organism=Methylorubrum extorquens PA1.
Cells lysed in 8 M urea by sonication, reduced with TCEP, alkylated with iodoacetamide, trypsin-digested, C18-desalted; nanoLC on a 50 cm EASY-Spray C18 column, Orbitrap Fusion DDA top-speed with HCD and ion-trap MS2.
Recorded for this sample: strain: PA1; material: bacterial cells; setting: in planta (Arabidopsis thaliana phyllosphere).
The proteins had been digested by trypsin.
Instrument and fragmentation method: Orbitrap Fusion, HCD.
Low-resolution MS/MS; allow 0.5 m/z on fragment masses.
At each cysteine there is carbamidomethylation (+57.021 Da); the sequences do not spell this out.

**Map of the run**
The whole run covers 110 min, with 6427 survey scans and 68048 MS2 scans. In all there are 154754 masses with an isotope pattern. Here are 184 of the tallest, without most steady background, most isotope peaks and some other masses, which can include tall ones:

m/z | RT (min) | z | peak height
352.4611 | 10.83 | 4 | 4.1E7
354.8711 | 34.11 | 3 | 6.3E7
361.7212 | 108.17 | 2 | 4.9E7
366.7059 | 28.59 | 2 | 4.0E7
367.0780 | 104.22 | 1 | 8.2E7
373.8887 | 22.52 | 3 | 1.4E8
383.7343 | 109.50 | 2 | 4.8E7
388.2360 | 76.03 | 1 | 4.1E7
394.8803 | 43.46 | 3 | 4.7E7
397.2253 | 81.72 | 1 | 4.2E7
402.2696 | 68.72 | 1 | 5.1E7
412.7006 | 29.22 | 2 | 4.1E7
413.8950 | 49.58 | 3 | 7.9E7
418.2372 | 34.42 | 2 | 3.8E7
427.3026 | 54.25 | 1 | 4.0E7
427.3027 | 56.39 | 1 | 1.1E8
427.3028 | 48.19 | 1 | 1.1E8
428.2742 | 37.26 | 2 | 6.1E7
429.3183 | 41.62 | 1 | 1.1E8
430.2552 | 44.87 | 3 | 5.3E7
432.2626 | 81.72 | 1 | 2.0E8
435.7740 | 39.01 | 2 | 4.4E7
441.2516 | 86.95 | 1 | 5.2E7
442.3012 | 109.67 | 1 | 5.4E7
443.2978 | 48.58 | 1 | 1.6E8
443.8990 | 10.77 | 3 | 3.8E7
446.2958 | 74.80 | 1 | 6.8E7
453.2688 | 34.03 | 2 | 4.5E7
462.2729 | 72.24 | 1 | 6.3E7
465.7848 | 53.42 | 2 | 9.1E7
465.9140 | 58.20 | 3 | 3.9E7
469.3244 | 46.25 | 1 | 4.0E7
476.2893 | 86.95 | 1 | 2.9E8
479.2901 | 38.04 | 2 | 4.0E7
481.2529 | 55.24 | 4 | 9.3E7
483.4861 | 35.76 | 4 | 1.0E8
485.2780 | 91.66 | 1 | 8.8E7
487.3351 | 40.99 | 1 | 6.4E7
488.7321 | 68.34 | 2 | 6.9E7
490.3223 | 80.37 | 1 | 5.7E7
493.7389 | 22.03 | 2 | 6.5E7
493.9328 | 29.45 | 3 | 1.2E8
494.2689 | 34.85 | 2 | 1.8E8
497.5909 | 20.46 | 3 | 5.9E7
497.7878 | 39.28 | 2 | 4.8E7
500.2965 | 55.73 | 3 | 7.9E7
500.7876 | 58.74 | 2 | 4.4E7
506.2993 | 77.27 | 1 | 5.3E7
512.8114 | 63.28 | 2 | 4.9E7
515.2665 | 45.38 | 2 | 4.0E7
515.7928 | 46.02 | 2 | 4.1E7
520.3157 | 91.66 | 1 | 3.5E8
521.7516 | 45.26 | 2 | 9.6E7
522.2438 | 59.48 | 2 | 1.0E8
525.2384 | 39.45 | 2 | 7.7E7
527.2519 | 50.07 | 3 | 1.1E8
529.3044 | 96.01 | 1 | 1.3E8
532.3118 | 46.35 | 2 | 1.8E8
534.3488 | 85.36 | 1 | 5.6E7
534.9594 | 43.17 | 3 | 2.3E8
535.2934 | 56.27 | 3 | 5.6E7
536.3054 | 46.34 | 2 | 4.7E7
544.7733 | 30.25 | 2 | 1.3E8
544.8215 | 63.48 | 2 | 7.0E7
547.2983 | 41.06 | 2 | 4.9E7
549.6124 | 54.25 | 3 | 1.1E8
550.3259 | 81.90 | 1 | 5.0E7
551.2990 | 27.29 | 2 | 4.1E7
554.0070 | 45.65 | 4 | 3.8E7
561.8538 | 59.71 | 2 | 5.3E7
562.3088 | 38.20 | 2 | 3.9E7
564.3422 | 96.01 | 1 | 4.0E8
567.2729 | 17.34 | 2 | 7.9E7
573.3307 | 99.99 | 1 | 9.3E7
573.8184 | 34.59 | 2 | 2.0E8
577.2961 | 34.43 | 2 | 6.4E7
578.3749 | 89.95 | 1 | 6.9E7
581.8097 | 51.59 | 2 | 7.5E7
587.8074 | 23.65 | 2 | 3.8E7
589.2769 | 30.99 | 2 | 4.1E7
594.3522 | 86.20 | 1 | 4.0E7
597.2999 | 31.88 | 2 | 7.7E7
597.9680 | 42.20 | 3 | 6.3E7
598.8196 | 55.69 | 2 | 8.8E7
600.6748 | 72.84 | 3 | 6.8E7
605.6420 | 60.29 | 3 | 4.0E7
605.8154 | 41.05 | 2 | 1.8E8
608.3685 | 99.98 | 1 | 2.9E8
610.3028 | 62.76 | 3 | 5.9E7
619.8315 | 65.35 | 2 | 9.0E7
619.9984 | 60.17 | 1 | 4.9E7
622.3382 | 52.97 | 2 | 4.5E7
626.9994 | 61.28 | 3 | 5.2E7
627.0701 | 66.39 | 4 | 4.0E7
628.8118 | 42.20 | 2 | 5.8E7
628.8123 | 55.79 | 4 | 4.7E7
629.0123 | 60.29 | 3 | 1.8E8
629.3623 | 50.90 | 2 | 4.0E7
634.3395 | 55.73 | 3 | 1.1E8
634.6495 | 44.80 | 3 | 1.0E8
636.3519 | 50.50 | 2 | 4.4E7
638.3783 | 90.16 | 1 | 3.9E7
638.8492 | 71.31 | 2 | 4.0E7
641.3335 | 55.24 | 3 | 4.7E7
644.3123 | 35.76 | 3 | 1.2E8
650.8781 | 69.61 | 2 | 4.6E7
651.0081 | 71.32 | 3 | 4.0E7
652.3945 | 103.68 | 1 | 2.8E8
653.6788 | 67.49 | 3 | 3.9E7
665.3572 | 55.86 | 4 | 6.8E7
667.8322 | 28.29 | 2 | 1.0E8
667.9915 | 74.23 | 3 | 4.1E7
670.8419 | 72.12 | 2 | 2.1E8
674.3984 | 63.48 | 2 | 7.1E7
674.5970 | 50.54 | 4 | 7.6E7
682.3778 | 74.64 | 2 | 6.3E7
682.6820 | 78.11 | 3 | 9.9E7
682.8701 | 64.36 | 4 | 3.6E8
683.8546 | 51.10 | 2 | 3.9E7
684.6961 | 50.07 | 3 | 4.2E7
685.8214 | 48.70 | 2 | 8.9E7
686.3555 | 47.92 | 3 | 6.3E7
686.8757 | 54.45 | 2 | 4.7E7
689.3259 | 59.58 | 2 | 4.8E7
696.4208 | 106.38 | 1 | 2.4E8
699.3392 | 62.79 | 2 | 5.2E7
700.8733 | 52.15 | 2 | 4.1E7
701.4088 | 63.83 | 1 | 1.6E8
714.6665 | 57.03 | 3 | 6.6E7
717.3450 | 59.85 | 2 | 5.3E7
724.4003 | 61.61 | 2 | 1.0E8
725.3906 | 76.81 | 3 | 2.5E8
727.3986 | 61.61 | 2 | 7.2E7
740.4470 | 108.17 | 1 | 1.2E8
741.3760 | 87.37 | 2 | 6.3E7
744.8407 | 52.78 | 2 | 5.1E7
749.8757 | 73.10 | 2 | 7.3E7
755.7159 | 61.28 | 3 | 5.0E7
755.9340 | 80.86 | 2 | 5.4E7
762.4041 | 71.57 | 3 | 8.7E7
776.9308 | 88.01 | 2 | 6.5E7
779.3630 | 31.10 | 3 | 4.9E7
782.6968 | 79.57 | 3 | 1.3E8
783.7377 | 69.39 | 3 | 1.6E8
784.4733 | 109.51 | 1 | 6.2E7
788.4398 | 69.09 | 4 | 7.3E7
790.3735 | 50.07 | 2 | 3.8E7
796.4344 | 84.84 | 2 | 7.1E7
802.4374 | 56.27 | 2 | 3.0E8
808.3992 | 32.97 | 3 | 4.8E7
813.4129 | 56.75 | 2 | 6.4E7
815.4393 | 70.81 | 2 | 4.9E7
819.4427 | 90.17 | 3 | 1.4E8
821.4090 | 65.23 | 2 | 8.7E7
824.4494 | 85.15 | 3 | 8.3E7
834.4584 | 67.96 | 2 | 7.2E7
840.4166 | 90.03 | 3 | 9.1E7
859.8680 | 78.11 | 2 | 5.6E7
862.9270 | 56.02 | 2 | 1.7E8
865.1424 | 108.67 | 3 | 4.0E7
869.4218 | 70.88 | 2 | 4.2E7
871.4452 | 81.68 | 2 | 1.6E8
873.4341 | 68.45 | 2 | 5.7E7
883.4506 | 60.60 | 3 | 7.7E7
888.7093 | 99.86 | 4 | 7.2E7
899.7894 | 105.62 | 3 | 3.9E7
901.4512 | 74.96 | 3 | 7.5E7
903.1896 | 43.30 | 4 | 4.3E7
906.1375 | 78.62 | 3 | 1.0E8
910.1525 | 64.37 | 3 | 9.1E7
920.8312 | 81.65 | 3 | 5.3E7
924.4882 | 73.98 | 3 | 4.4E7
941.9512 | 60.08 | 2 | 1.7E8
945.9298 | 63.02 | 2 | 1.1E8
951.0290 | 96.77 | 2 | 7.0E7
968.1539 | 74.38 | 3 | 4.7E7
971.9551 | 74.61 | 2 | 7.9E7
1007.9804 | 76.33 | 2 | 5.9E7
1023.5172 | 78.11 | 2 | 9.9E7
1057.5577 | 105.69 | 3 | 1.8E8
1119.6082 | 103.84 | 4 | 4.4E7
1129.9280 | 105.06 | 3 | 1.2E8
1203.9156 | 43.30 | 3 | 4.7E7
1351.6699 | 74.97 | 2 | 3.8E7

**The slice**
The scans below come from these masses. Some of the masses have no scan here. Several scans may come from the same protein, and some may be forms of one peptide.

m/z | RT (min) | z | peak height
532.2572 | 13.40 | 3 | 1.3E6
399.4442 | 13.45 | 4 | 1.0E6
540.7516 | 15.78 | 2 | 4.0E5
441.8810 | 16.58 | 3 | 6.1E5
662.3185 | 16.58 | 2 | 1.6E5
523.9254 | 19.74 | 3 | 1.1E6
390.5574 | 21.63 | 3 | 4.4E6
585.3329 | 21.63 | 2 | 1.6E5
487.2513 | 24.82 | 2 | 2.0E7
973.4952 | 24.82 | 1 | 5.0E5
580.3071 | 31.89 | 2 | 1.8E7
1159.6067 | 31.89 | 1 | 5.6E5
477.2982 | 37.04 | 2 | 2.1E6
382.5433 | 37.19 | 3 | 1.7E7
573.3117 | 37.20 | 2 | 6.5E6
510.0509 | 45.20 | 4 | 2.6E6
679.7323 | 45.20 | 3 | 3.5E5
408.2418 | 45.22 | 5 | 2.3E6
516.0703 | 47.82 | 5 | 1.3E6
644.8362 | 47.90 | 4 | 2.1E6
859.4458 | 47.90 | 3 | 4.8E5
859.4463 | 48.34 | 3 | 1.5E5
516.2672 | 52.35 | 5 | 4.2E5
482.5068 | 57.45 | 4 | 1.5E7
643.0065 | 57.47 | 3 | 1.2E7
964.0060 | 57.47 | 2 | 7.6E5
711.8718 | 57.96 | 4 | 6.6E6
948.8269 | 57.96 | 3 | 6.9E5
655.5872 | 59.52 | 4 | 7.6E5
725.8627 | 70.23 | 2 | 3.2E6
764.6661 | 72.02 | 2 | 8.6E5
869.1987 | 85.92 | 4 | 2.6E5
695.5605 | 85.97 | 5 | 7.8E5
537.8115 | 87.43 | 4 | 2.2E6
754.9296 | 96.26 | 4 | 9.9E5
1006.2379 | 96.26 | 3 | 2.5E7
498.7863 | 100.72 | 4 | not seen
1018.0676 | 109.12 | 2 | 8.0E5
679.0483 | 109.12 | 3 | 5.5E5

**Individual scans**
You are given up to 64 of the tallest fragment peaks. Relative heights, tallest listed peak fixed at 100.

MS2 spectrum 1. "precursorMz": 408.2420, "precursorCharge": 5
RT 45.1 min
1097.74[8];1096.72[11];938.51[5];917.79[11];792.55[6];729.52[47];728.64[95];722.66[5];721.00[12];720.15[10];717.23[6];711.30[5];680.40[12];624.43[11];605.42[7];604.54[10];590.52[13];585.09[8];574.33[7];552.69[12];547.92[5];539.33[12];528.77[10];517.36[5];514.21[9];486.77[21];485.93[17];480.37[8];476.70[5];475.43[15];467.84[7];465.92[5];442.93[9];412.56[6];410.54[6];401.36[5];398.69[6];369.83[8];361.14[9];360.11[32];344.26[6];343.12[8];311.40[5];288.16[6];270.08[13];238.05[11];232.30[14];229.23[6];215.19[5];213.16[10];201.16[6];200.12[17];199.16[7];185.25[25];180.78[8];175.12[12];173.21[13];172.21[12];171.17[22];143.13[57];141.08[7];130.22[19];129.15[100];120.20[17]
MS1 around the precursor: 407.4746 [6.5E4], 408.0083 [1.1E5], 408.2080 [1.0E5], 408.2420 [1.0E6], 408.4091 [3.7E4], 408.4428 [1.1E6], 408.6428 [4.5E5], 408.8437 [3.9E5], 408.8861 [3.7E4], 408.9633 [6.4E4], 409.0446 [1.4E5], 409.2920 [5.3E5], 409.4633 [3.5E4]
Assigned peaks: [(175.12, "y1"), (232.30, "y2"), (360.11, "y3"), (180.78, "y3 2+"), (475.43, "y4"), (604.54, "y5"), (728.64, "y13 2+"), (792.55, "y14 2+"), (528.77, "y14 3+"), (171.17, "b2"), (270.08, "b3"), (215.19, "y2-NH3"), (143.13, "a2"), (552.69, "y15 3+ or b11-NH3 2+"), (361.14, "y3 iso1")]
What it could be:
* AVVLAKPGRIDLSLEDKGR [99%]
Source protein: Cyclic nucleotide-binding domain-containing protein (eshA, A0A1P8QJB3, Methylorubrum extorquens)

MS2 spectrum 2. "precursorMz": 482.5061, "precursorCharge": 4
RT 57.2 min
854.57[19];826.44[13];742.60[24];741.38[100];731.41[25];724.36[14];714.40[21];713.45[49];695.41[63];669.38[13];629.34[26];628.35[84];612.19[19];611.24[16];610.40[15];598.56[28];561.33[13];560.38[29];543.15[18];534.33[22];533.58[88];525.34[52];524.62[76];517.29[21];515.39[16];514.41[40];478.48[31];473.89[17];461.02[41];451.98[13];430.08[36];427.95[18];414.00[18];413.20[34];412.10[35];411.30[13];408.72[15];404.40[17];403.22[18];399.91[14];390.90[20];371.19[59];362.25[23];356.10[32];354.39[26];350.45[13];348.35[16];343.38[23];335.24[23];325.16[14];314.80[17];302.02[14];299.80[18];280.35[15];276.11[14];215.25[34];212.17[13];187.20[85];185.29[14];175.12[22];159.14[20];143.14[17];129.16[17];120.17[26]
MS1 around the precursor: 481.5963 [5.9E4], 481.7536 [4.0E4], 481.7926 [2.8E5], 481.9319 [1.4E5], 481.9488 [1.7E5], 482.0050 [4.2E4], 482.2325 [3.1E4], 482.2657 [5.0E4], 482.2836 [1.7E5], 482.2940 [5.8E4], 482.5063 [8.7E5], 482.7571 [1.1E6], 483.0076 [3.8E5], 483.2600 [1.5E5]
Assigned peaks: [(175.12, "y1"), (276.11, "y2"), (514.41, "y4"), (628.35, "y5"), (314.80, "y5 2+"), (741.38, "y6"), (371.19, "y6 2+"), (854.57, "y7"), (430.08, "b3"), (543.15, "b4"), (731.41, "b6"), (724.36, "y6-NH3"), (525.34, "b4-H2O"), (612.19, "b5-H2O"), (826.44, "b14 2+ or b7-H2O"), (515.39, "y4 iso1"), (629.34, "y5 iso1")]
What it could be:
* EYHLSTIQTILNTHTR [99%]
Source protein: Cyclic nucleotide-binding domain-containing protein (eshA, A0A1P8QJB3, Methylorubrum extorquens)

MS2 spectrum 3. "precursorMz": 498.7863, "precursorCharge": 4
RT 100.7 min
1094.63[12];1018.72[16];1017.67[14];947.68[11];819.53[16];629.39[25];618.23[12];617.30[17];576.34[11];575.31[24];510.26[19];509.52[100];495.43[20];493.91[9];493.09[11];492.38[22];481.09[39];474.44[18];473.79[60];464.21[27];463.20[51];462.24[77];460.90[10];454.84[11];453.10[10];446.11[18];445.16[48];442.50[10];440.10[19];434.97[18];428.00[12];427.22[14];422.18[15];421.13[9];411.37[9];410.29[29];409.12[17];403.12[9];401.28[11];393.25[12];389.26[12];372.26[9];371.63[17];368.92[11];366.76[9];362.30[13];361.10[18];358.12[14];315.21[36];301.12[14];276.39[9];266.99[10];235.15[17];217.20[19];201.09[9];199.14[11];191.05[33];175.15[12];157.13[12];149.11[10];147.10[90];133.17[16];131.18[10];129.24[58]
Assigned peaks: [(175.15, "y1"), (361.10, "y2"), (462.24, "y3"), (575.31, "y4"), (819.53, "y6"), (410.29, "y6 2+"), (947.68, "y8"), (474.44, "y8 2+"), (1094.63, "y9"), (393.25, "b8 2+"), (129.24, "a2"), (157.13, "b2 or y1-H2O"), (576.34, "y4 iso1")]
What it could be:
* GVPPVVVHLFGAPFITWR [99%]
Source protein: Cyclic nucleotide-binding domain-containing protein (eshA, A0A1P8QJB3, Methylorubrum extorquens)

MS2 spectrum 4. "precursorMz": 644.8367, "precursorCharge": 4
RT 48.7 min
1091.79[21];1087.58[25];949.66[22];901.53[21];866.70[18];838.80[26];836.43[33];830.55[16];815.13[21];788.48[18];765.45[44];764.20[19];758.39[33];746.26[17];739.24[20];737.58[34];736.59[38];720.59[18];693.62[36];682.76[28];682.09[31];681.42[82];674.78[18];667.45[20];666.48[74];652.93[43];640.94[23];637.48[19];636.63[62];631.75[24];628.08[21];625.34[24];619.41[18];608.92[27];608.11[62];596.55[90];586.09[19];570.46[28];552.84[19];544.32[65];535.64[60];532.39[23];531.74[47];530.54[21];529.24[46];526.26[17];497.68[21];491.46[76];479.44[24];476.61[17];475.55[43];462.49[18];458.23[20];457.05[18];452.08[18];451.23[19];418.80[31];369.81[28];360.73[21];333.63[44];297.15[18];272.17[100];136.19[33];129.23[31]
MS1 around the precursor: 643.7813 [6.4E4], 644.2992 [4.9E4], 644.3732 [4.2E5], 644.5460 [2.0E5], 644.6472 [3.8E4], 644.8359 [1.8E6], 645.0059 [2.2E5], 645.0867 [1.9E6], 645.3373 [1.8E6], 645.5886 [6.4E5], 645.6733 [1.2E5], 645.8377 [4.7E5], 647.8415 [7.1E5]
Assigned peaks: [(272.17, "y2"), (458.23, "y4"), (529.24, "y5"), (666.48, "y6"), (333.63, "y6 2+"), (765.45, "y7"), (836.43, "y8"), (418.80, "y8 2+"), (949.66, "y9"), (596.55, "y11 2+"), (652.93, "y12 2+"), (681.42, "y13 2+"), (838.80, "y16 2+"), (369.81, "b7 2+"), (901.53, "b8"), (451.23, "b8 2+"), (1087.58, "b10"), (544.32, "b10 2+"), (693.62, "b13 2+"), (136.19, "Imm-Y"), (667.45, "y6 iso1")]
What it could be:
* LKGHTNSYGEQGIELLAVHAGEPR [99%]
Source protein: Cyclic nucleotide-binding domain-containing protein (eshA, A0A1P8QJB3, Methylorubrum extorquens)

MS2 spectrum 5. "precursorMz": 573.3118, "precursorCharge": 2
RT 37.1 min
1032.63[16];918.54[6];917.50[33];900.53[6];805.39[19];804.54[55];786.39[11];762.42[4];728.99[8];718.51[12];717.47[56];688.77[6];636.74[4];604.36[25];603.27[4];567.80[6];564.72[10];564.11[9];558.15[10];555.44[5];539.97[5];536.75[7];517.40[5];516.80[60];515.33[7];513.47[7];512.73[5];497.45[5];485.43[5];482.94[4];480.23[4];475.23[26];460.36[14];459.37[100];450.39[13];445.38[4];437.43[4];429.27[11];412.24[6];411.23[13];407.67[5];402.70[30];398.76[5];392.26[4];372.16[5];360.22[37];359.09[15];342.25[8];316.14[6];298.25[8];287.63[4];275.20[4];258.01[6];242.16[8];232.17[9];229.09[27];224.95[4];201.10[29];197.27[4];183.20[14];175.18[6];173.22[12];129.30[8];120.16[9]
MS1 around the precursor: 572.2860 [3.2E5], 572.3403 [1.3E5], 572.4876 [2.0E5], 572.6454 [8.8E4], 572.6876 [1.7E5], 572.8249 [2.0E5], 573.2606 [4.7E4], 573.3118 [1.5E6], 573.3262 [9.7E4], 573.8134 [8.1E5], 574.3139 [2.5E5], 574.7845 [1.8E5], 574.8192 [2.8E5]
Relative to scan 1, this peptide measures about 891.56 Da lighter. Recurring here: scan 1's y1, y2, y3, y4 and y5.
Assigned peaks: [(175.18, "y1"), (232.17, "y2"), (360.22, "y3"), (475.23, "y4"), (604.36, "y5"), (717.47, "y6"), (359.09, "y6 2+"), (804.54, "y7"), (402.70, "y7 2+"), (917.50, "y8"), (459.37, "y8 2+"), (1032.63, "y9"), (516.80, "y9 2+"), (229.09, "b2"), (429.27, "b4"), (786.39, "b7"), (900.53, "y8-NH3"), (450.39, "y8-H2O 2+"), (411.23, "b4-H2O"), (201.10, "a2"), (564.11, "precursor-H2O 2+"), (718.51, "y6 iso1"), (805.39, "y7 iso1"), (918.54, "y8 iso1")]
What it could be:
* IDLSLEDKGR [99%]
Source protein: Cyclic nucleotide-binding domain-containing protein (eshA, A0A1P8QJB3, Methylorubrum extorquens)

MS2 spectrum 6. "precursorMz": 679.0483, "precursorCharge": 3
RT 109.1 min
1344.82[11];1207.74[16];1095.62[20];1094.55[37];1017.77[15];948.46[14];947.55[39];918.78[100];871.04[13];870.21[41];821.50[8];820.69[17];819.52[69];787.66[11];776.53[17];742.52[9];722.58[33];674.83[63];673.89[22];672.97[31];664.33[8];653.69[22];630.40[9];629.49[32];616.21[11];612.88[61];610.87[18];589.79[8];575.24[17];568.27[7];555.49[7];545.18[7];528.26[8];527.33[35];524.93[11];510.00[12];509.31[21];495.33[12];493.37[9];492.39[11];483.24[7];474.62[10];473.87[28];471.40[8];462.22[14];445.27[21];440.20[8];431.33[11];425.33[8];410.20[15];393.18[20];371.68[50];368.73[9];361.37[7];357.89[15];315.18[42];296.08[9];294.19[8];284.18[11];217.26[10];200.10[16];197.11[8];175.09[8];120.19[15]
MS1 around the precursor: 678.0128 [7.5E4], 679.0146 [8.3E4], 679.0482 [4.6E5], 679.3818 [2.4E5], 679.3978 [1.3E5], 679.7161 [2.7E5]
Relative to scan 3, the neutral mass is about 43.01 Da heavier. Recurring here: scan 3's y1, y2, y3, y4, y6, y6 2+, y8 and y9.
Assigned peaks: [(175.09, "y1"), (361.37, "y2"), (462.22, "y3"), (575.24, "y4"), (819.52, "y6"), (410.20, "y6 2+"), (947.55, "y8"), (1094.55, "y9"), (1207.74, "y10"), (1344.82, "y11"), (672.97, "y11 2+"), (722.58, "y12 2+"), (870.21, "y15 2+"), (918.78, "y16 2+"), (612.88, "y16 3+"), (200.10, "b2"), (471.40, "b9 2+"), (545.18, "b10 2+"), (787.66, "b15 2+"), (445.27, "y3-NH3"), (120.19, "Imm-F"), (820.69, "y6 iso1"), (948.46, "y8 iso1"), (1095.62, "y9 iso1")]
What it could be:
* [Carbamyl]-GVPPVVVHLFGAPFITWR [85%]
Source protein: Cyclic nucleotide-binding domain-containing protein (eshA, A0A1P8QJB3, Methylorubrum extorquens)

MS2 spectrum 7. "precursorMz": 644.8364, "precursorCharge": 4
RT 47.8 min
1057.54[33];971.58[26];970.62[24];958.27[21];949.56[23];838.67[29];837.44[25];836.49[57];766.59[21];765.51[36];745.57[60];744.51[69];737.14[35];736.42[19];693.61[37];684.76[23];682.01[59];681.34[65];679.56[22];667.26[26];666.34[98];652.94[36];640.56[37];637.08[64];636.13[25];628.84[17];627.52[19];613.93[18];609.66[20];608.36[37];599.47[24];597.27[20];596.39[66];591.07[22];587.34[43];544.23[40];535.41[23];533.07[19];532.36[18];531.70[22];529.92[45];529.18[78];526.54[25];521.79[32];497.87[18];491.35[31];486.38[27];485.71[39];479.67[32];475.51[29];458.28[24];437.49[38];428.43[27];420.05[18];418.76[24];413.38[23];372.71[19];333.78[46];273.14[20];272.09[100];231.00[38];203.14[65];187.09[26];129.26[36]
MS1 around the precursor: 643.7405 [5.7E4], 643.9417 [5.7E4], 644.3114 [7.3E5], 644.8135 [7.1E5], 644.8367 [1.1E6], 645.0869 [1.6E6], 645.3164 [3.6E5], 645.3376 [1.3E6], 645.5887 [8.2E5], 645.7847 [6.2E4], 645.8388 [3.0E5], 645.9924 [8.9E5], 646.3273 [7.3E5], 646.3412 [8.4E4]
The same precursor as scan 4. Shared peaks include scan 4's y7, y8, y8 2+, y9, y11 2+, y12 2+, y13 2+ and y16 2+.
Assigned peaks: [(272.09, "y2"), (458.28, "y4"), (529.18, "y5"), (666.34, "y6"), (333.78, "y6 2+"), (765.51, "y7"), (836.49, "y8"), (418.76, "y8 2+"), (949.56, "y9"), (475.51, "y9 2+"), (596.39, "y11 2+"), (652.94, "y12 2+"), (681.34, "y13 2+"), (838.67, "y16 2+"), (613.93, "y17 3+"), (479.67, "b9 2+"), (544.23, "b10 2+"), (608.36, "b11 2+"), (637.08, "b12 2+"), (693.61, "b13 2+"), (736.42, "y14-H2O 2+"), (640.56, "precursor-H2O 4+"), (667.26, "y6 iso1"), (766.59, "y7 iso1"), (837.44, "y8 iso1")]
What it could be:
* LKGHTNSYGEQGIELLAVHAGEPR [99%]
Source protein: Cyclic nucleotide-binding domain-containing protein (eshA, A0A1P8QJB3, Methylorubrum extorquens)

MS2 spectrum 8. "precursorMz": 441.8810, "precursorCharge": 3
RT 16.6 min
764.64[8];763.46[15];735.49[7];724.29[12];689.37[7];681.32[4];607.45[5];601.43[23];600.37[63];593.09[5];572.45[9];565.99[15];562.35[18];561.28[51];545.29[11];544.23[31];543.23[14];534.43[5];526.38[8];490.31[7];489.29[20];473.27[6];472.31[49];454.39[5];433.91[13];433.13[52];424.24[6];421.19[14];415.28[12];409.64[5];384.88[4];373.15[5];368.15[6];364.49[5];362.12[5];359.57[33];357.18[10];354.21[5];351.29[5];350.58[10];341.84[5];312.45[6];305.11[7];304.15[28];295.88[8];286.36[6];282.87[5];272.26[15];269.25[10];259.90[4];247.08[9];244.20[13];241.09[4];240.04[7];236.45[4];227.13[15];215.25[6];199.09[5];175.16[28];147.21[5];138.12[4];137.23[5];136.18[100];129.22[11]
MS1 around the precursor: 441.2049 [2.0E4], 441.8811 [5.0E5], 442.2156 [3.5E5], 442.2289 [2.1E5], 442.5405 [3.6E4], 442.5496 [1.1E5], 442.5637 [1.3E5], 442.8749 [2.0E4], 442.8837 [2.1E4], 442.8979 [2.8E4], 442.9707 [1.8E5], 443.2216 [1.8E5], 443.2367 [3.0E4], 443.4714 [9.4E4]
Assigned peaks: [(175.16, "y1"), (304.15, "y2"), (433.13, "y3"), (561.28, "y4"), (724.29, "y5"), (244.20, "b2"), (357.18, "b3"), (472.31, "b4"), (600.37, "b5"), (763.46, "b6"), (415.28, "y3-H2O"), (543.23, "y4-H2O"), (544.23, "y4-NH3"), (227.13, "b2-NH3"), (136.18, "Imm-Y"), (473.27, "b4 iso1"), (545.29, "y4-NH3 iso1"), (562.35, "y4 iso1"), (601.43, "b5 iso1"), (764.64, "b6 iso1")]
What it could be:
* SRIDQYQEER [99%]
Source protein: Cyclic nucleotide-binding domain-containing protein (eshA, A0A1P8QJB3, Methylorubrum extorquens)

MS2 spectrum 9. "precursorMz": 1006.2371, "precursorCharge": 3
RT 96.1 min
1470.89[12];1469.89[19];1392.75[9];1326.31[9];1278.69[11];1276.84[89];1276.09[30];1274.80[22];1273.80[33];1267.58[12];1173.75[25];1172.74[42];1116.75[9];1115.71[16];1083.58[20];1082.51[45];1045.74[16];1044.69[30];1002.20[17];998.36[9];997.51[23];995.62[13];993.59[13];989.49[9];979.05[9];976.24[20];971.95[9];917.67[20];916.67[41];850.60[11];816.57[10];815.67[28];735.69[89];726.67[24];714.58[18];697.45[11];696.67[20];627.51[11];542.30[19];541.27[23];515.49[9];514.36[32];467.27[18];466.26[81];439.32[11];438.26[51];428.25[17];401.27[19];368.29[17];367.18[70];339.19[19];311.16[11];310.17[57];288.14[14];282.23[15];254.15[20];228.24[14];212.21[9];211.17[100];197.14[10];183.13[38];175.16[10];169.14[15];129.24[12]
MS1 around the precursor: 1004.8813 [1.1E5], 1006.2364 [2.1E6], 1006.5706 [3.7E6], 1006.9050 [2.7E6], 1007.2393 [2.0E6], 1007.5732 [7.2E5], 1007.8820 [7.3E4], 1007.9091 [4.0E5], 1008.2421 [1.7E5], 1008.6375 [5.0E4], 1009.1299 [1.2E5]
Assigned peaks: [(175.16, "y1"), (288.14, "y2"), (401.27, "y3"), (514.36, "y4"), (627.51, "y5"), (714.58, "y6"), (815.67, "y7"), (916.67, "y8"), (1044.69, "y9"), (1115.71, "y10"), (1172.74, "y11"), (1273.80, "y12"), (1469.89, "y14"), (735.69, "y14 2+"), (1276.09, "y24 2+"), (254.15, "b3"), (367.18, "b4"), (466.26, "b5"), (282.23, "b6 2+"), (726.67, "y14-H2O 2+"), (368.29, "b4 iso1"), (467.27, "b5 iso1"), (515.49, "y4 iso1"), (816.57, "y7 iso1"), (917.67, "y8 iso1"), (1045.74, "y9 iso1"), (1116.75, "y10 iso1"), (1173.75, "y11 iso1"), (1274.80, "y12 iso1"), (1470.89, "y14 iso1")]
What it could be:
* GVPLVPSDKLPIDTDPVTGAQTTSILLLR [99%]
Source protein: Cyclic nucleotide-binding domain-containing protein (eshA, A0A1P8QJB3, Methylorubrum extorquens)

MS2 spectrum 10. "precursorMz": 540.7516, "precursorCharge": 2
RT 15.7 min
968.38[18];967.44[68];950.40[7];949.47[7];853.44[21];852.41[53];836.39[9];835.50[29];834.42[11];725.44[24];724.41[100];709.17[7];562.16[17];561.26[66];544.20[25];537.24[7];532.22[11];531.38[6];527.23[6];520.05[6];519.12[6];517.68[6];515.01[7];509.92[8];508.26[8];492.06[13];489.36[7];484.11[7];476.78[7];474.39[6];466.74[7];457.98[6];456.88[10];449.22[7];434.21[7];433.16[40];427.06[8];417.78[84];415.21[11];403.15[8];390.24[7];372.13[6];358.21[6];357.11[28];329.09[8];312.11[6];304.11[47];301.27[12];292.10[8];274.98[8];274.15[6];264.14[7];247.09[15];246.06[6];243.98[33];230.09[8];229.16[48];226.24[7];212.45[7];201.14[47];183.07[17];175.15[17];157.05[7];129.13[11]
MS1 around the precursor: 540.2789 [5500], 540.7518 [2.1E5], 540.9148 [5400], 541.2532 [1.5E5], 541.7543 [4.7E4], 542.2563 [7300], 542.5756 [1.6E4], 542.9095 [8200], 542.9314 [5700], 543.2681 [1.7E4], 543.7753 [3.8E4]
Relative to scan 8, this peptide measures about 243.13 Da lighter. The peaks in common include that scan's y1, y2, y3, y4 and y5. Shifted by that mass: that scan's b4 to 229.16 (b2 here), b5 to 357.11 (b3 here).
Assigned peaks: [(175.15, "y1"), (304.11, "y2"), (433.16, "y3"), (561.26, "y4"), (724.41, "y5"), (852.41, "y6"), (967.44, "y7"), (229.16, "b2"), (357.11, "b3"), (157.05, "y1-H2O"), (415.21, "y3-H2O"), (544.20, "y4-NH3"), (834.42, "y6-H2O"), (949.47, "y7-H2O"), (950.40, "y7-NH3"), (201.14, "a2"), (329.09, "a3"), (358.21, "b3 iso1"), (434.21, "y3 iso1"), (562.16, "y4 iso1"), (725.44, "y5 iso1"), (853.44, "y6 iso1"), (968.38, "y7 iso1")]
What it could be:
* IDQYQEER [99%]
Source protein: Cyclic nucleotide-binding domain-containing protein (eshA, A0A1P8QJB3, Methylorubrum extorquens)

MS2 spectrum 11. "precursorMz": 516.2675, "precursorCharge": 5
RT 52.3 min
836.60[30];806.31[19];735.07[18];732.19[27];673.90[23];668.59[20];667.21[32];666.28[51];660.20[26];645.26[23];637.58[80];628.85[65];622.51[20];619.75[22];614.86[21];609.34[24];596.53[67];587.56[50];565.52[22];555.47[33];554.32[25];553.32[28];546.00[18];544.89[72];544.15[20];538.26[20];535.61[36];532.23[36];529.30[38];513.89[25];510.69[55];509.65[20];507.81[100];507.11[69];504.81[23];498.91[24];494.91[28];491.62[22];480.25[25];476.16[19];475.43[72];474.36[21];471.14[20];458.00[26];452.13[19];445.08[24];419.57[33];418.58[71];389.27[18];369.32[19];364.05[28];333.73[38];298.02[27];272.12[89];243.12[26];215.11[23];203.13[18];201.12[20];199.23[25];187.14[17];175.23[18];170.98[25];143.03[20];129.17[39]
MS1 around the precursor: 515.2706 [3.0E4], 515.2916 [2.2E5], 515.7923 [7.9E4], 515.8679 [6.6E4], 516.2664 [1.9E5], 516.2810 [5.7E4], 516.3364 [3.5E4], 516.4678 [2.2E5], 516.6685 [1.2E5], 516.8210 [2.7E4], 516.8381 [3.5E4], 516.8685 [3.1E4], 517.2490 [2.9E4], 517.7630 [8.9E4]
Relative to scan 4, this peptide measures about 0.98 Da heavier. Recurring here: that scan's y2, y5, y6, y6 2+, y8 and y11 2+.
Assigned peaks: [(175.23, "y1"), (272.12, "y2"), (201.12, "y3 2+"), (529.30, "y5"), (666.28, "y6"), (333.73, "y6 2+"), (836.60, "y8"), (475.43, "y9 2+"), (596.53, "y11 2+"), (480.25, "b9 2+"), (544.89, "b10 2+"), (637.58, "b12 2+")]
What it could be:
* LKGHTN[Deamidated]SYGEQGIELLAVHAGEPR [70%]
Source protein: Cyclic nucleotide-binding domain-containing protein (eshA, A0A1P8QJB3, Methylorubrum extorquens), if the peptide is right

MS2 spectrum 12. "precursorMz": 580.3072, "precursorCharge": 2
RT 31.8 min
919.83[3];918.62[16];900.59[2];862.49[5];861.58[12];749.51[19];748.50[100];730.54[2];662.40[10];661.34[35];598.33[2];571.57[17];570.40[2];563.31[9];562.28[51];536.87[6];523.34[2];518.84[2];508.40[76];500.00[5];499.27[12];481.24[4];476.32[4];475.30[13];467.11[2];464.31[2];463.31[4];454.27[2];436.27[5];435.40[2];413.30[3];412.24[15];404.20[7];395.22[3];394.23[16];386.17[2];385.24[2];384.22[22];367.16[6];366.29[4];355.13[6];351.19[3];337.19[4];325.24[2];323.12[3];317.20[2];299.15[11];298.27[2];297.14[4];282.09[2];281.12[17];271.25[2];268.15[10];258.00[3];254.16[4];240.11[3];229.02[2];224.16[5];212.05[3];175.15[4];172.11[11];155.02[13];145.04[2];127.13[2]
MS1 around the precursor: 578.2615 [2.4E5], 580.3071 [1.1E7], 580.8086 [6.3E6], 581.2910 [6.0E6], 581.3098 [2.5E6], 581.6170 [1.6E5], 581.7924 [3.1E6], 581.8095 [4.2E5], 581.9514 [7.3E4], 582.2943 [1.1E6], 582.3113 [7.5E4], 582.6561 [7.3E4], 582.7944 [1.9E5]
Assigned peaks: [(175.15, "y1"), (317.20, "y3"), (404.20, "y4"), (475.30, "y5"), (562.28, "y6"), (661.34, "y7"), (748.50, "y8"), (861.58, "y9"), (918.62, "y10"), (508.40, "y11 2+"), (536.87, "y12 2+"), (145.04, "b2"), (299.15, "b4"), (412.24, "b5"), (499.27, "b6"), (598.33, "b7"), (224.16, "b3-H2O"), (281.12, "b4-H2O"), (394.23, "b5-H2O"), (481.24, "b6-H2O"), (384.22, "a5"), (571.57, "precursor-H2O 2+"), (413.30, "b5 iso1"), (476.32, "y5 iso1"), (563.31, "y6 iso1"), (662.40, "y7 iso1"), (749.51, "y8 iso1"), (862.49, "y9 iso1")]
What it could be:
* SGPGLSVSASAAR [99%]
Source protein: Cyclic nucleotide-binding domain-containing protein (eshA, A0A1P8QJB3, Methylorubrum extorquens)

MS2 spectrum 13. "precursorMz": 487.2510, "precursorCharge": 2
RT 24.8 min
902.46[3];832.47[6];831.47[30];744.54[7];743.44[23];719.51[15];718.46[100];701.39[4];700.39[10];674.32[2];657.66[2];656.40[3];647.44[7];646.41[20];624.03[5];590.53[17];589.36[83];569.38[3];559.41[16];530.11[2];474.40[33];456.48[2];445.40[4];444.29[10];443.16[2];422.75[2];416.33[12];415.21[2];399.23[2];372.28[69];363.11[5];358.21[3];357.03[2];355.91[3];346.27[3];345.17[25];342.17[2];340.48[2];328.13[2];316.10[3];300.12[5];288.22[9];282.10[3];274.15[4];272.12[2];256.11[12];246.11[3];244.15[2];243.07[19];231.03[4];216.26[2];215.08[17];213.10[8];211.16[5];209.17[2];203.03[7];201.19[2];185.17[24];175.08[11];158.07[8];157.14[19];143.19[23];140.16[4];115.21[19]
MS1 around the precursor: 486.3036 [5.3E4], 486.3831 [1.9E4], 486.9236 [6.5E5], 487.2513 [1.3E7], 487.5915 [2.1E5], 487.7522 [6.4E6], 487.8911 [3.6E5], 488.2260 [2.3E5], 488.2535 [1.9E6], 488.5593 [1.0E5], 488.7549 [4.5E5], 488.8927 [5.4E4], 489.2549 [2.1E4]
Assigned peaks: [(175.08, "y1"), (274.15, "y2"), (345.17, "y3"), (474.40, "y4"), (589.36, "y5"), (718.46, "y6"), (831.47, "y7"), (416.33, "y7 2+"), (902.46, "y8"), (143.19, "b2"), (256.11, "b3"), (700.39, "b7"), (157.14, "y1-H2O"), (115.21, "a2"), (590.53, "y5 iso1"), (719.51, "y6 iso1"), (832.47, "y7 iso1")]
What it could be:
* AAIEDEAVR [99%]
Source protein: Cyclic nucleotide-binding domain-containing protein (eshA, A0A1P8QJB3, Methylorubrum extorquens)

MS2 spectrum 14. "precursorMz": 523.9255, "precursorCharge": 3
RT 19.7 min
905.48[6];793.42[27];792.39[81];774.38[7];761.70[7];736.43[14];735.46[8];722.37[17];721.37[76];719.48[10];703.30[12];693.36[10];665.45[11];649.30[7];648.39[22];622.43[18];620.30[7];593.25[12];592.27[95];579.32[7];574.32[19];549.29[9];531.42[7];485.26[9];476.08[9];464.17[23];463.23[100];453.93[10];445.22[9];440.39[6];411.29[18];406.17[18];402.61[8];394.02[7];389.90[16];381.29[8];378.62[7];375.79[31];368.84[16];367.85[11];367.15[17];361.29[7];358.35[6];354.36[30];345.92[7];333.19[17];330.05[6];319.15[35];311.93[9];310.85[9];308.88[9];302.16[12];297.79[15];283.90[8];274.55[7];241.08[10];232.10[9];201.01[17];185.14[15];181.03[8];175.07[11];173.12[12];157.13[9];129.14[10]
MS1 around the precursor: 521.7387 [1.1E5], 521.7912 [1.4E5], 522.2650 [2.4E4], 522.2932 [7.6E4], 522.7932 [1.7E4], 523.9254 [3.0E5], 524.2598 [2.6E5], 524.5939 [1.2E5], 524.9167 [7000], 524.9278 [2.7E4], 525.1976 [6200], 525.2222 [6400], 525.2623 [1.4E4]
Assigned peaks: [(175.07, "y1"), (232.10, "y2"), (319.15, "y3"), (406.17, "y4"), (463.23, "y5"), (592.27, "y6"), (721.37, "y7"), (361.29, "y7 2+"), (792.39, "y8"), (905.48, "y9"), (181.03, "b1"), (665.45, "b6"), (333.19, "b6 2+"), (389.90, "b7 2+"), (157.13, "y1-H2O"), (302.16, "y3-NH3"), (445.22, "y5-H2O"), (703.30, "y7-H2O"), (774.38, "y8-H2O"), (622.43, "y13-H2O 2+"), (549.29, "b5-NH3"), (464.17, "y5 iso1"), (593.25, "y6 iso1"), (722.37, "y7 iso1"), (793.42, "y8 iso1")]
What it could be:
* [Carbamyl]-HKAGEVIAEEGSSGR [75%]
* HK[Carbamyl]AGEVIAEEGSSGR [5%]
The peaks do not settle the modification site.
Source protein: Cyclic nucleotide-binding domain-containing protein (eshA, A0A1P8QJB3, Methylorubrum extorquens), if the peptide is right

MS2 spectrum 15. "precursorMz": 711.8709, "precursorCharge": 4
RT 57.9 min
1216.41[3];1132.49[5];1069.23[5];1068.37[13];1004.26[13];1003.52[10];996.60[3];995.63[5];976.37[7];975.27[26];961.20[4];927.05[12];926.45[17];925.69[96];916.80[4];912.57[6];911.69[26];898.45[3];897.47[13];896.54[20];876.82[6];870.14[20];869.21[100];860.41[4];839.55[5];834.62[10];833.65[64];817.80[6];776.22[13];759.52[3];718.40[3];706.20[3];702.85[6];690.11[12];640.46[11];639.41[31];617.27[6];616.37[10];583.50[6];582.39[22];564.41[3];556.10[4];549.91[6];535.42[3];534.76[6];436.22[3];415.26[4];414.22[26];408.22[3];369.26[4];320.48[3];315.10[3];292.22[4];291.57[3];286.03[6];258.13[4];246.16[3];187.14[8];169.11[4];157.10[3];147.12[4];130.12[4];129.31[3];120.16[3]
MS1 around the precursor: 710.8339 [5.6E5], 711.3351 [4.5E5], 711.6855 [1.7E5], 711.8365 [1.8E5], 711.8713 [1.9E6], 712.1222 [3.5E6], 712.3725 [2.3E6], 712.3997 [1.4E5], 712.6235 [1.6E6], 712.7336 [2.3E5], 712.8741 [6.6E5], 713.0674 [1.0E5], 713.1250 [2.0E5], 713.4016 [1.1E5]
Assigned peaks: [(147.12, "y1"), (246.16, "y2"), (414.22, "y4"), (582.39, "y6"), (839.55, "y9"), (995.63, "y11"), (616.37, "b11 2+"), (690.11, "b12 2+"), (718.40, "b13 2+"), (776.22, "b14 2+"), (833.65, "b15 2+"), (869.21, "b16 2+"), (925.69, "b17 2+"), (1003.52, "b19 2+"), (1068.37, "b20 2+"), (130.12, "y1-NH3"), (564.41, "y6-H2O"), (639.41, "y7 or b6"), (896.54, "y10 or b8"), (975.27, "y20 2+ or b18 2+"), (120.16, "Imm-F"), (415.26, "y4 iso1"), (583.50, "y6 iso1"), (996.60, "y11 iso1")]
What it could be:
* LRQGLATRGDYFGDDALVGEAGPAPAVK [99%]
Source protein: Cyclic nucleotide-binding domain-containing protein (eshA, A0A1P8QJB3, Methylorubrum extorquens)

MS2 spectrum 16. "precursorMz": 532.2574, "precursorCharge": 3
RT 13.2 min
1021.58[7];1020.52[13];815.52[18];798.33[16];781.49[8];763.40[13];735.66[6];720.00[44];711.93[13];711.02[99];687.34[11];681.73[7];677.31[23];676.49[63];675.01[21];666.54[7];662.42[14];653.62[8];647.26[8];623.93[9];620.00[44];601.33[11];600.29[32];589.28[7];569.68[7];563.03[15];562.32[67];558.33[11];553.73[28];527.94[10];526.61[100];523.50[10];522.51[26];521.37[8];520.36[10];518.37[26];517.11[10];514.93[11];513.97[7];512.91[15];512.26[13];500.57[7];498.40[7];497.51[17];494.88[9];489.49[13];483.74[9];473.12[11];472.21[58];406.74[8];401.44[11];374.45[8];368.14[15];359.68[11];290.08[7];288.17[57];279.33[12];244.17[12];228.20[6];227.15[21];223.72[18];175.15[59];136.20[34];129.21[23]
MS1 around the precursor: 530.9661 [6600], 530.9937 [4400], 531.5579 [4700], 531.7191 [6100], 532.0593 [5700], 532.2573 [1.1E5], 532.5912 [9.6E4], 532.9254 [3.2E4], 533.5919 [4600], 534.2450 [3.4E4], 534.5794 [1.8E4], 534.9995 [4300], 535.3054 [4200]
Compared with scan 8, this peptide measures about 271.13 Da heavier. Recurring here: scan 8's b2, b4, b5, b6 and y1.
Assigned peaks: [(175.15, "y1"), (290.08, "y2"), (223.72, "y3 2+"), (288.17, "y4 2+"), (562.32, "y8 2+"), (620.00, "y9 2+"), (676.49, "y10 2+"), (244.17, "b2"), (472.21, "b4"), (600.29, "b5"), (763.40, "b6"), (1020.52, "b8"), (653.62, "b10 2+"), (711.02, "b11 2+"), (558.33, "y4-NH3"), (687.34, "y5-NH3"), (227.15, "b2-NH3"), (526.61, "precursor-H2O 3+"), (136.20, "Imm-Y"), (473.12, "b4 iso1"), (601.33, "b5 iso1"), (1021.58, "b8 iso1")]
What it could be:
* SRIDQYQEERDR [99%]
Source protein: Cyclic nucleotide-binding domain-containing protein (eshA, A0A1P8QJB3, Methylorubrum extorquens)

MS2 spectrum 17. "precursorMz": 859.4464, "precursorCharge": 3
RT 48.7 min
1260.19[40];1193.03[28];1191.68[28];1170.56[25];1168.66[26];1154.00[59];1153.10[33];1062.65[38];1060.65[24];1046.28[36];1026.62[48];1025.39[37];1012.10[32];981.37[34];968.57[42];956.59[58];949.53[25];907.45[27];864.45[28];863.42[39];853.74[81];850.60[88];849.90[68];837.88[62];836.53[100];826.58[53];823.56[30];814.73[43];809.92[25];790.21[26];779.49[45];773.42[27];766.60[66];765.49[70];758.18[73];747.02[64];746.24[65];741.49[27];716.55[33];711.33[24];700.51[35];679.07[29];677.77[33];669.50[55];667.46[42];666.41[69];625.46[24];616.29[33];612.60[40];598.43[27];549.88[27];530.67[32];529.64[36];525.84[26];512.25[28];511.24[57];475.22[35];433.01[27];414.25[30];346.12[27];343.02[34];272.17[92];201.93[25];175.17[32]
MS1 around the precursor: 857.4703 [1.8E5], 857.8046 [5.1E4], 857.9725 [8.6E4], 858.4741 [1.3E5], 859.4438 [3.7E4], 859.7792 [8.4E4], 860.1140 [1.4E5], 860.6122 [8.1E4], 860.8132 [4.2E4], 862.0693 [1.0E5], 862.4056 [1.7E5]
The same neutral mass as scan 4, in a different charge state and at about the same time. Shared peaks include scan 4's y2, y6, y7, y8 and y9.
Assigned peaks: [(175.17, "y1"), (272.17, "y2"), (666.41, "y6"), (765.49, "y7"), (836.53, "y8"), (949.53, "y9"), (1062.65, "y10"), (1191.68, "y11"), (809.92, "y15 2+"), (779.49, "y22 3+"), (758.18, "b14 2+"), (814.73, "b15 2+"), (1153.10, "b22 2+"), (1193.03, "b23-H2O 2+ or b23-NH3 2+"), (853.74, "precursor-H2O 3+")]
What it could be:
* LKGHTNSYGEQGIELLAVHAGEPR [90%]
Source protein: Cyclic nucleotide-binding domain-containing protein (eshA, A0A1P8QJB3, Methylorubrum extorquens)

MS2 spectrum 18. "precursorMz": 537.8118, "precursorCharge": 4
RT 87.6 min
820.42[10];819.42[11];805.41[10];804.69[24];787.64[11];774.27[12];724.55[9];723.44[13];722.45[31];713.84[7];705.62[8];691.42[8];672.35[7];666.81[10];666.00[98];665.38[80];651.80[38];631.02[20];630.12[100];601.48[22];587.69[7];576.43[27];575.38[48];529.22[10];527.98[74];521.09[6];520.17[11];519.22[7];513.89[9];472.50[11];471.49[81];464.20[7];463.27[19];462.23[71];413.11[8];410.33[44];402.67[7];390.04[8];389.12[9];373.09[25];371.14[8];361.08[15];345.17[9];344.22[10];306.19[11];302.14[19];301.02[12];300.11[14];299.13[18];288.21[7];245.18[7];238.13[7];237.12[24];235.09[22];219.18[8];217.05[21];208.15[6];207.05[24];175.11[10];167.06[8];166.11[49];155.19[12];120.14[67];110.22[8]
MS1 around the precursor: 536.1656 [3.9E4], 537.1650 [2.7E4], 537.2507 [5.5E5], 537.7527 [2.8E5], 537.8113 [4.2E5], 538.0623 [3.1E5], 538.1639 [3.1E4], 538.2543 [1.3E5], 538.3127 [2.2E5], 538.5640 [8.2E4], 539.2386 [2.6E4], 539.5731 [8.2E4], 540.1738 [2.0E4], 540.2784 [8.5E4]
Compared with scan 3, this peptide measures about 156.10 Da heavier. Shared peaks include scan 3's y1, y3, y4 and y6. Moved by the same mass, divided by the ion's charge: that scan's b8 2+ to 471.49 (b9 2+ here).
Assigned peaks: [(175.11, "y1"), (462.23, "y3"), (575.38, "y4"), (288.21, "y4 2+"), (722.45, "y5"), (819.42, "y6"), (410.33, "b4"), (804.69, "b8"), (471.49, "b9 2+"), (527.98, "b10 2+"), (601.48, "b11 2+"), (630.12, "b12 2+"), (665.38, "b13 2+"), (787.64, "b15 2+"), (110.22, "Imm-H"), (120.14, "Imm-F"), (463.27, "y3 iso1"), (723.44, "y5 iso1")]
What it could be:
* RGVPPVVVHLFGAPFITWR [99%]
Source protein: Cyclic nucleotide-binding domain-containing protein (eshA, A0A1P8QJB3, Methylorubrum extorquens)

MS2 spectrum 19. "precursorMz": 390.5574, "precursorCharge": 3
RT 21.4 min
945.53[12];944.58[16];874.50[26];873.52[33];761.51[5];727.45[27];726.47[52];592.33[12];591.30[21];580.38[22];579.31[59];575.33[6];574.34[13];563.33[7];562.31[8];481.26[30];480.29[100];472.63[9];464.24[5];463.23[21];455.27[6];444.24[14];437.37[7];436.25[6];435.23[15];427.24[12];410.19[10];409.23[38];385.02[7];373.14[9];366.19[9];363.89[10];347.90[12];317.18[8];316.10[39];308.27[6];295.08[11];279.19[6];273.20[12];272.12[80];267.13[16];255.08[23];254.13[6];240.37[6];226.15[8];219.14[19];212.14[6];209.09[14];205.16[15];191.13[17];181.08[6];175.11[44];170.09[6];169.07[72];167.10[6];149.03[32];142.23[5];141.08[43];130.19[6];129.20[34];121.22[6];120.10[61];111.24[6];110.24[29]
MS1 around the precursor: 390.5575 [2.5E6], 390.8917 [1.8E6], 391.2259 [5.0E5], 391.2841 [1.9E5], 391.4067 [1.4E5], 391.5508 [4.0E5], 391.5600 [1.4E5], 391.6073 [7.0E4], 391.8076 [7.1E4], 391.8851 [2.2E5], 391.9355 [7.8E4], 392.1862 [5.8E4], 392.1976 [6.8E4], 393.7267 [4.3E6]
Assigned peaks: [(175.11, "y1"), (272.12, "y2"), (409.23, "y3"), (205.16, "y3 2+"), (480.29, "y4"), (579.31, "y5"), (726.47, "y6"), (363.89, "y6 2+"), (873.52, "y7"), (437.37, "y7 2+"), (944.58, "y8"), (472.63, "y8 2+"), (347.90, "y9 3+"), (226.15, "b2"), (149.03, "b3 2+"), (444.24, "b4"), (591.30, "b5"), (761.51, "b7"), (254.13, "y2-H2O"), (463.23, "y4-NH3"), (562.31, "y5-NH3"), (209.09, "b2-NH3"), (279.19, "b3-H2O"), (427.24, "b4-NH3"), (574.34, "b5-NH3"), (120.10, "Imm-F"), (410.19, "y3 iso1"), (464.24, "y4-NH3 iso1"), (481.26, "y4 iso1"), (575.33, "b5-NH3 iso1"), (580.38, "y5 iso1"), (727.45, "y6 iso1"), (945.53, "y8 iso1")]
What it could be:
* KPAFFVAHPR [99%]
Source protein: Cyclic nucleotide-binding domain-containing protein (eshA, A0A1P8QJB3, Methylorubrum extorquens)

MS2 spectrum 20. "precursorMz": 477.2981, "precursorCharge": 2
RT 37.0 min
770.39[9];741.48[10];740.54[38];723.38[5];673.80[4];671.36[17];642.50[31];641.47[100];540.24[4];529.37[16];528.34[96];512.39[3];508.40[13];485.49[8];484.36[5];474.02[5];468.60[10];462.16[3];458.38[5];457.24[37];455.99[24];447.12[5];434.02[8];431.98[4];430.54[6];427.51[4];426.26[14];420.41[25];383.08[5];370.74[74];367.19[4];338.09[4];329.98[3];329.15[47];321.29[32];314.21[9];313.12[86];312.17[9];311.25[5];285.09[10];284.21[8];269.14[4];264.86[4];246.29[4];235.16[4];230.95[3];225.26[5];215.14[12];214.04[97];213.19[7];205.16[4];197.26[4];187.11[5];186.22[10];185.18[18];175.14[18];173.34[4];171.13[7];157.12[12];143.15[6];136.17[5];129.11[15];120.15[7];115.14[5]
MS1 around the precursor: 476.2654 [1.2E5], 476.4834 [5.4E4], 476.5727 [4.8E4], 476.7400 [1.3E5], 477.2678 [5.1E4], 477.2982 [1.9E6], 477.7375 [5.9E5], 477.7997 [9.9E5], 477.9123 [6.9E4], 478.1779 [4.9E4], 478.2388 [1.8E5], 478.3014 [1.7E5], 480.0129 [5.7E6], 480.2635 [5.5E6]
Assigned peaks: [(175.14, "y1"), (329.15, "y3"), (457.24, "y4"), (528.34, "y5"), (641.47, "y6"), (321.29, "y6 2+"), (740.54, "y7"), (370.74, "y7 2+"), (420.41, "y8 2+"), (115.14, "b1"), (214.04, "b2"), (313.12, "b3"), (426.26, "b4"), (157.12, "y1-H2O"), (311.25, "y3-H2O"), (312.17, "y3-NH3"), (285.09, "a3"), (468.60, "precursor-H2O 2+"), (458.38, "y4 iso1"), (529.37, "y5 iso1"), (642.50, "y6 iso1"), (741.48, "y7 iso1")]
What it could be:
* [Carbamyl]-AVVLAKPGR [90%]
Source protein: Cyclic nucleotide-binding domain-containing protein (eshA, A0A1P8QJB3, Methylorubrum extorquens)

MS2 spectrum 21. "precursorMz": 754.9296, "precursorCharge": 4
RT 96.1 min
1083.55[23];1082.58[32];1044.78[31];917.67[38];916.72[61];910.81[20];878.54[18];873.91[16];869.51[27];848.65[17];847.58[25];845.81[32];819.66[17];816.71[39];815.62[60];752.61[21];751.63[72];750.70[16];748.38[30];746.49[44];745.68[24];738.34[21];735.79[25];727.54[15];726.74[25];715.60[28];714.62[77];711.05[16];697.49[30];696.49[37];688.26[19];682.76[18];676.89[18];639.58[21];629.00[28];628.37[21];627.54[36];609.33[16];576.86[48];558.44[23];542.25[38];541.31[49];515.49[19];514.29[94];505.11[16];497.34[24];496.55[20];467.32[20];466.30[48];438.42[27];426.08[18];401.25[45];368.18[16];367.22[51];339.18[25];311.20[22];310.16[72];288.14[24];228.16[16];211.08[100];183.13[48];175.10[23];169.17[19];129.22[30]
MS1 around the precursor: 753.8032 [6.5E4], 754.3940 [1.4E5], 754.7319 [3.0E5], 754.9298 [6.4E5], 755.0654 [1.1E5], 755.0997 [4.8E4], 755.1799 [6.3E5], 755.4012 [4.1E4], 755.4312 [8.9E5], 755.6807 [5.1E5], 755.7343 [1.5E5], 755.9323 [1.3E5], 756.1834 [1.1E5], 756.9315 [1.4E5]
The same neutral mass as scan 9, at another charge and at about the same time. Shared peaks include that scan's y3, y4, y5, y6, y7, y8, y9 and y14 2+.
Assigned peaks: [(175.10, "y1"), (288.14, "y2"), (401.25, "y3"), (514.29, "y4"), (627.54, "y5"), (714.62, "y6"), (815.62, "y7"), (916.72, "y8"), (1044.78, "y9"), (558.44, "y10 2+"), (735.79, "y14 2+"), (751.63, "y21 3+"), (367.22, "b4"), (466.30, "b5"), (497.34, "y4-NH3"), (129.22, "a2"), (438.42, "a5 or b9-H2O 2+"), (750.70, "precursor-H2O 4+"), (368.18, "b4 iso1"), (467.32, "b5 iso1"), (715.60, "y6 iso1"), (816.71, "y7 iso1"), (917.67, "y8 iso1")]
What it could be:
* GVPLVPSDKLPIDTDPVTGAQTTSILLLR [99%]
Source protein: Cyclic nucleotide-binding domain-containing protein (eshA, A0A1P8QJB3, Methylorubrum extorquens)

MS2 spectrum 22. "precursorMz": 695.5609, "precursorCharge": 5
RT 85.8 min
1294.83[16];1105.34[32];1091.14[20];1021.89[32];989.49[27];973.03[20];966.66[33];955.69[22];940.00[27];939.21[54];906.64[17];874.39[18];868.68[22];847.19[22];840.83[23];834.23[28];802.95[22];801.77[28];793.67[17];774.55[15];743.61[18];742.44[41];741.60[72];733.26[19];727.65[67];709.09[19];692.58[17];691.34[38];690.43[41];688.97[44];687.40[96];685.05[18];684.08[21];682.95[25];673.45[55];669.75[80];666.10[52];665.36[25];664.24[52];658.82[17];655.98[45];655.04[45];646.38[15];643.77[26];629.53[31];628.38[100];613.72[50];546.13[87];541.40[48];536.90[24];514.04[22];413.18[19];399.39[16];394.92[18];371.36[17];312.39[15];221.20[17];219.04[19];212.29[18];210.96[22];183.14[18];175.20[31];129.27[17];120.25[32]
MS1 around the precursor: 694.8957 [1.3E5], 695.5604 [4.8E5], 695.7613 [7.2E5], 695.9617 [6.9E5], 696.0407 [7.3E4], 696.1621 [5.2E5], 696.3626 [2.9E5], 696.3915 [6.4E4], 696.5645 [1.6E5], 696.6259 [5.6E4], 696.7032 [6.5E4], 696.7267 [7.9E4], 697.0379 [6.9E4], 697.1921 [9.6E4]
Relative to scan 2, this peptide measures about 1546.77 Da heavier. Recurring here: scan 2's y1, y5, y6 and y6 2+.
Assigned peaks: [(175.20, "y1"), (628.38, "y5"), (741.60, "y6"), (371.36, "y6 2+"), (955.69, "y8"), (546.13, "y14 3+"), (727.65, "y18 3+"), (939.21, "y23 3+"), (312.39, "b3"), (1294.83, "b11"), (874.39, "b22 3+"), (183.14, "a2"), (413.18, "y3 or b4"), (774.55, "b7 or b13 2+"), (120.25, "Imm-F"), (629.53, "y5 iso1"), (742.44, "y6 iso1")]
What it could be:
* LPTTFVDYEIDPREYHLSTIQTILNTHTR [99%]
Source protein: Cyclic nucleotide-binding domain-containing protein (eshA, A0A1P8QJB3, Methylorubrum extorquens)

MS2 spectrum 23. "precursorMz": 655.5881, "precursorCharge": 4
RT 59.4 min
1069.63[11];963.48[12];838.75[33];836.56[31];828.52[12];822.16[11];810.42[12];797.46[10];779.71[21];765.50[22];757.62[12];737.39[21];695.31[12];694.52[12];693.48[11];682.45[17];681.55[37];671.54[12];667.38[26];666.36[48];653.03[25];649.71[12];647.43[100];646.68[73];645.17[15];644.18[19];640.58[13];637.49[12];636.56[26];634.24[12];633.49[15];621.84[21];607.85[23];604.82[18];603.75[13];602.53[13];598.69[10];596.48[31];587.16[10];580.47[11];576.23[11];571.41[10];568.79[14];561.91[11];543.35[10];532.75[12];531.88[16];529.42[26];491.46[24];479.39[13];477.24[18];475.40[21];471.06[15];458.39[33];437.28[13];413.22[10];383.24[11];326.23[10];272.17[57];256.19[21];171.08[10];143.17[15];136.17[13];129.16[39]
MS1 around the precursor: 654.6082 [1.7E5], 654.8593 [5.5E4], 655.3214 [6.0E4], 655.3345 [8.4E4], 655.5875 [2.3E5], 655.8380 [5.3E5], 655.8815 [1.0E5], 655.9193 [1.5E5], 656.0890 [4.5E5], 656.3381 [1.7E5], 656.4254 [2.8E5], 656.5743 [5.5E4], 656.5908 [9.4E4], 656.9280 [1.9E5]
Compared with scan 4, this peptide measures about 43.01 Da heavier. Shared peaks include that scan's y5, y6, y7, y8, y11 2+, y12 2+, y13 2+ and y16 2+.
Assigned peaks: [(272.17, "y2"), (458.39, "y4"), (529.42, "y5"), (666.36, "y6"), (765.50, "y7"), (836.56, "y8"), (475.40, "y9 2+"), (596.48, "y11 2+"), (653.03, "y12 2+"), (681.55, "y13 2+"), (838.75, "y16 2+"), (963.48, "y18 2+"), (822.16, "y23 3+"), (143.17, "b2 2+"), (479.39, "b4"), (580.47, "b5"), (694.52, "b6"), (779.71, "b14 2+"), (129.16, "a1"), (383.24, "y3-H2O or y7 2+"), (136.17, "Imm-Y"), (667.38, "y6 iso1")]
What it could be:
* [Carbamyl]-LKGHTNSYGEQGIELLAVHAGEPR [85%]
Source protein: Cyclic nucleotide-binding domain-containing protein (eshA, A0A1P8QJB3, Methylorubrum extorquens)

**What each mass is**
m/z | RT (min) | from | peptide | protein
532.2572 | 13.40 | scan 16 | SRIDQYQEERDR | eshA
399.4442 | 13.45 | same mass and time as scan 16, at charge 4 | SRIDQYQEERDR | eshA
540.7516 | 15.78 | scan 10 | IDQYQEER | eshA
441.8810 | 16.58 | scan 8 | SRIDQYQEER | eshA
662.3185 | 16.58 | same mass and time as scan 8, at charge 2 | SRIDQYQEER | eshA
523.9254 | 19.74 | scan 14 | [Carbamyl]-HKAGEVIAEEGSSGR (uncertain) | eshA, if the peptide is right
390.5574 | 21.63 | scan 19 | KPAFFVAHPR | eshA
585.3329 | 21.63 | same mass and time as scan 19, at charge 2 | KPAFFVAHPR | eshA
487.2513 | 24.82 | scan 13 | AAIEDEAVR | eshA
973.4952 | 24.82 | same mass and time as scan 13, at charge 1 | AAIEDEAVR | eshA
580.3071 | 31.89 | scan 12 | SGPGLSVSASAAR | eshA
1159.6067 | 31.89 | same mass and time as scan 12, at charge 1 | SGPGLSVSASAAR | eshA
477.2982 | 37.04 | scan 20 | [Carbamyl]-AVVLAKPGR | eshA
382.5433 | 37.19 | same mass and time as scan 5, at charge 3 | IDLSLEDKGR | eshA
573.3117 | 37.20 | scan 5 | IDLSLEDKGR | eshA
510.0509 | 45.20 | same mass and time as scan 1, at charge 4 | AVVLAKPGRIDLSLEDKGR | eshA
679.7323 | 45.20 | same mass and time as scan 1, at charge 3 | AVVLAKPGRIDLSLEDKGR | eshA
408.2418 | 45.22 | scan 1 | AVVLAKPGRIDLSLEDKGR | eshA
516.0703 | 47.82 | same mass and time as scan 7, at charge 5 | LKGHTNSYGEQGIELLAVHAGEPR | eshA
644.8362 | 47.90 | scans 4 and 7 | LKGHTNSYGEQGIELLAVHAGEPR | eshA
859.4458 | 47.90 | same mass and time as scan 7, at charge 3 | LKGHTNSYGEQGIELLAVHAGEPR | eshA
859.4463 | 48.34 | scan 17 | LKGHTNSYGEQGIELLAVHAGEPR | eshA
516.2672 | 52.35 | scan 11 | LKGHTN[Deamidated]SYGEQGIELLAVHAGEPR (uncertain) | eshA, if the peptide is right
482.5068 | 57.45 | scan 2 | EYHLSTIQTILNTHTR | eshA
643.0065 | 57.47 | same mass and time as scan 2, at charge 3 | EYHLSTIQTILNTHTR | eshA
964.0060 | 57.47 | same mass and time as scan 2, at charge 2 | EYHLSTIQTILNTHTR | eshA
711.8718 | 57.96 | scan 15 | LRQGLATRGDYFGDDALVGEAGPAPAVK | eshA
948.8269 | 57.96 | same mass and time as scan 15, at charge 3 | LRQGLATRGDYFGDDALVGEAGPAPAVK | eshA
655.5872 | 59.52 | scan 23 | [Carbamyl]-LKGHTNSYGEQGIELLAVHAGEPR | eshA
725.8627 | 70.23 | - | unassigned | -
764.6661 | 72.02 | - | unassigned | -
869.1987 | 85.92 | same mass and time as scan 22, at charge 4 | LPTTFVDYEIDPREYHLSTIQTILNTHTR | eshA
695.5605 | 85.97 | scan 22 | LPTTFVDYEIDPREYHLSTIQTILNTHTR | eshA
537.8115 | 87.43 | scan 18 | RGVPPVVVHLFGAPFITWR | eshA
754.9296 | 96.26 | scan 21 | GVPLVPSDKLPIDTDPVTGAQTTSILLLR | eshA
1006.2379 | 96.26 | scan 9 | GVPLVPSDKLPIDTDPVTGAQTTSILLLR | eshA
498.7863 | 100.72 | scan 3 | GVPPVVVHLFGAPFITWR | eshA
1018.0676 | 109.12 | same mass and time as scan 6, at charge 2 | [Carbamyl]-GVPPVVVHLFGAPFITWR | eshA
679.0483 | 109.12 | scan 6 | [Carbamyl]-GVPPVVVHLFGAPFITWR | eshA

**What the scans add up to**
- Scans 1, 2, 3, 4, 5, 6, 7, 8, 9, 10, 12, 13, 15, 16, 17, 18, 19, 20, 21, 22 and 23: 16 peptides of Cyclic nucleotide-binding domain-containing protein (eshA, A0A1P8QJB3, Methylorubrum extorquens). These scans cover residues 2-14, 54-72, 141-168, 181-254, 325-334 and 346-393 of its 463 residues. Scans 11 and 14 may belong here too.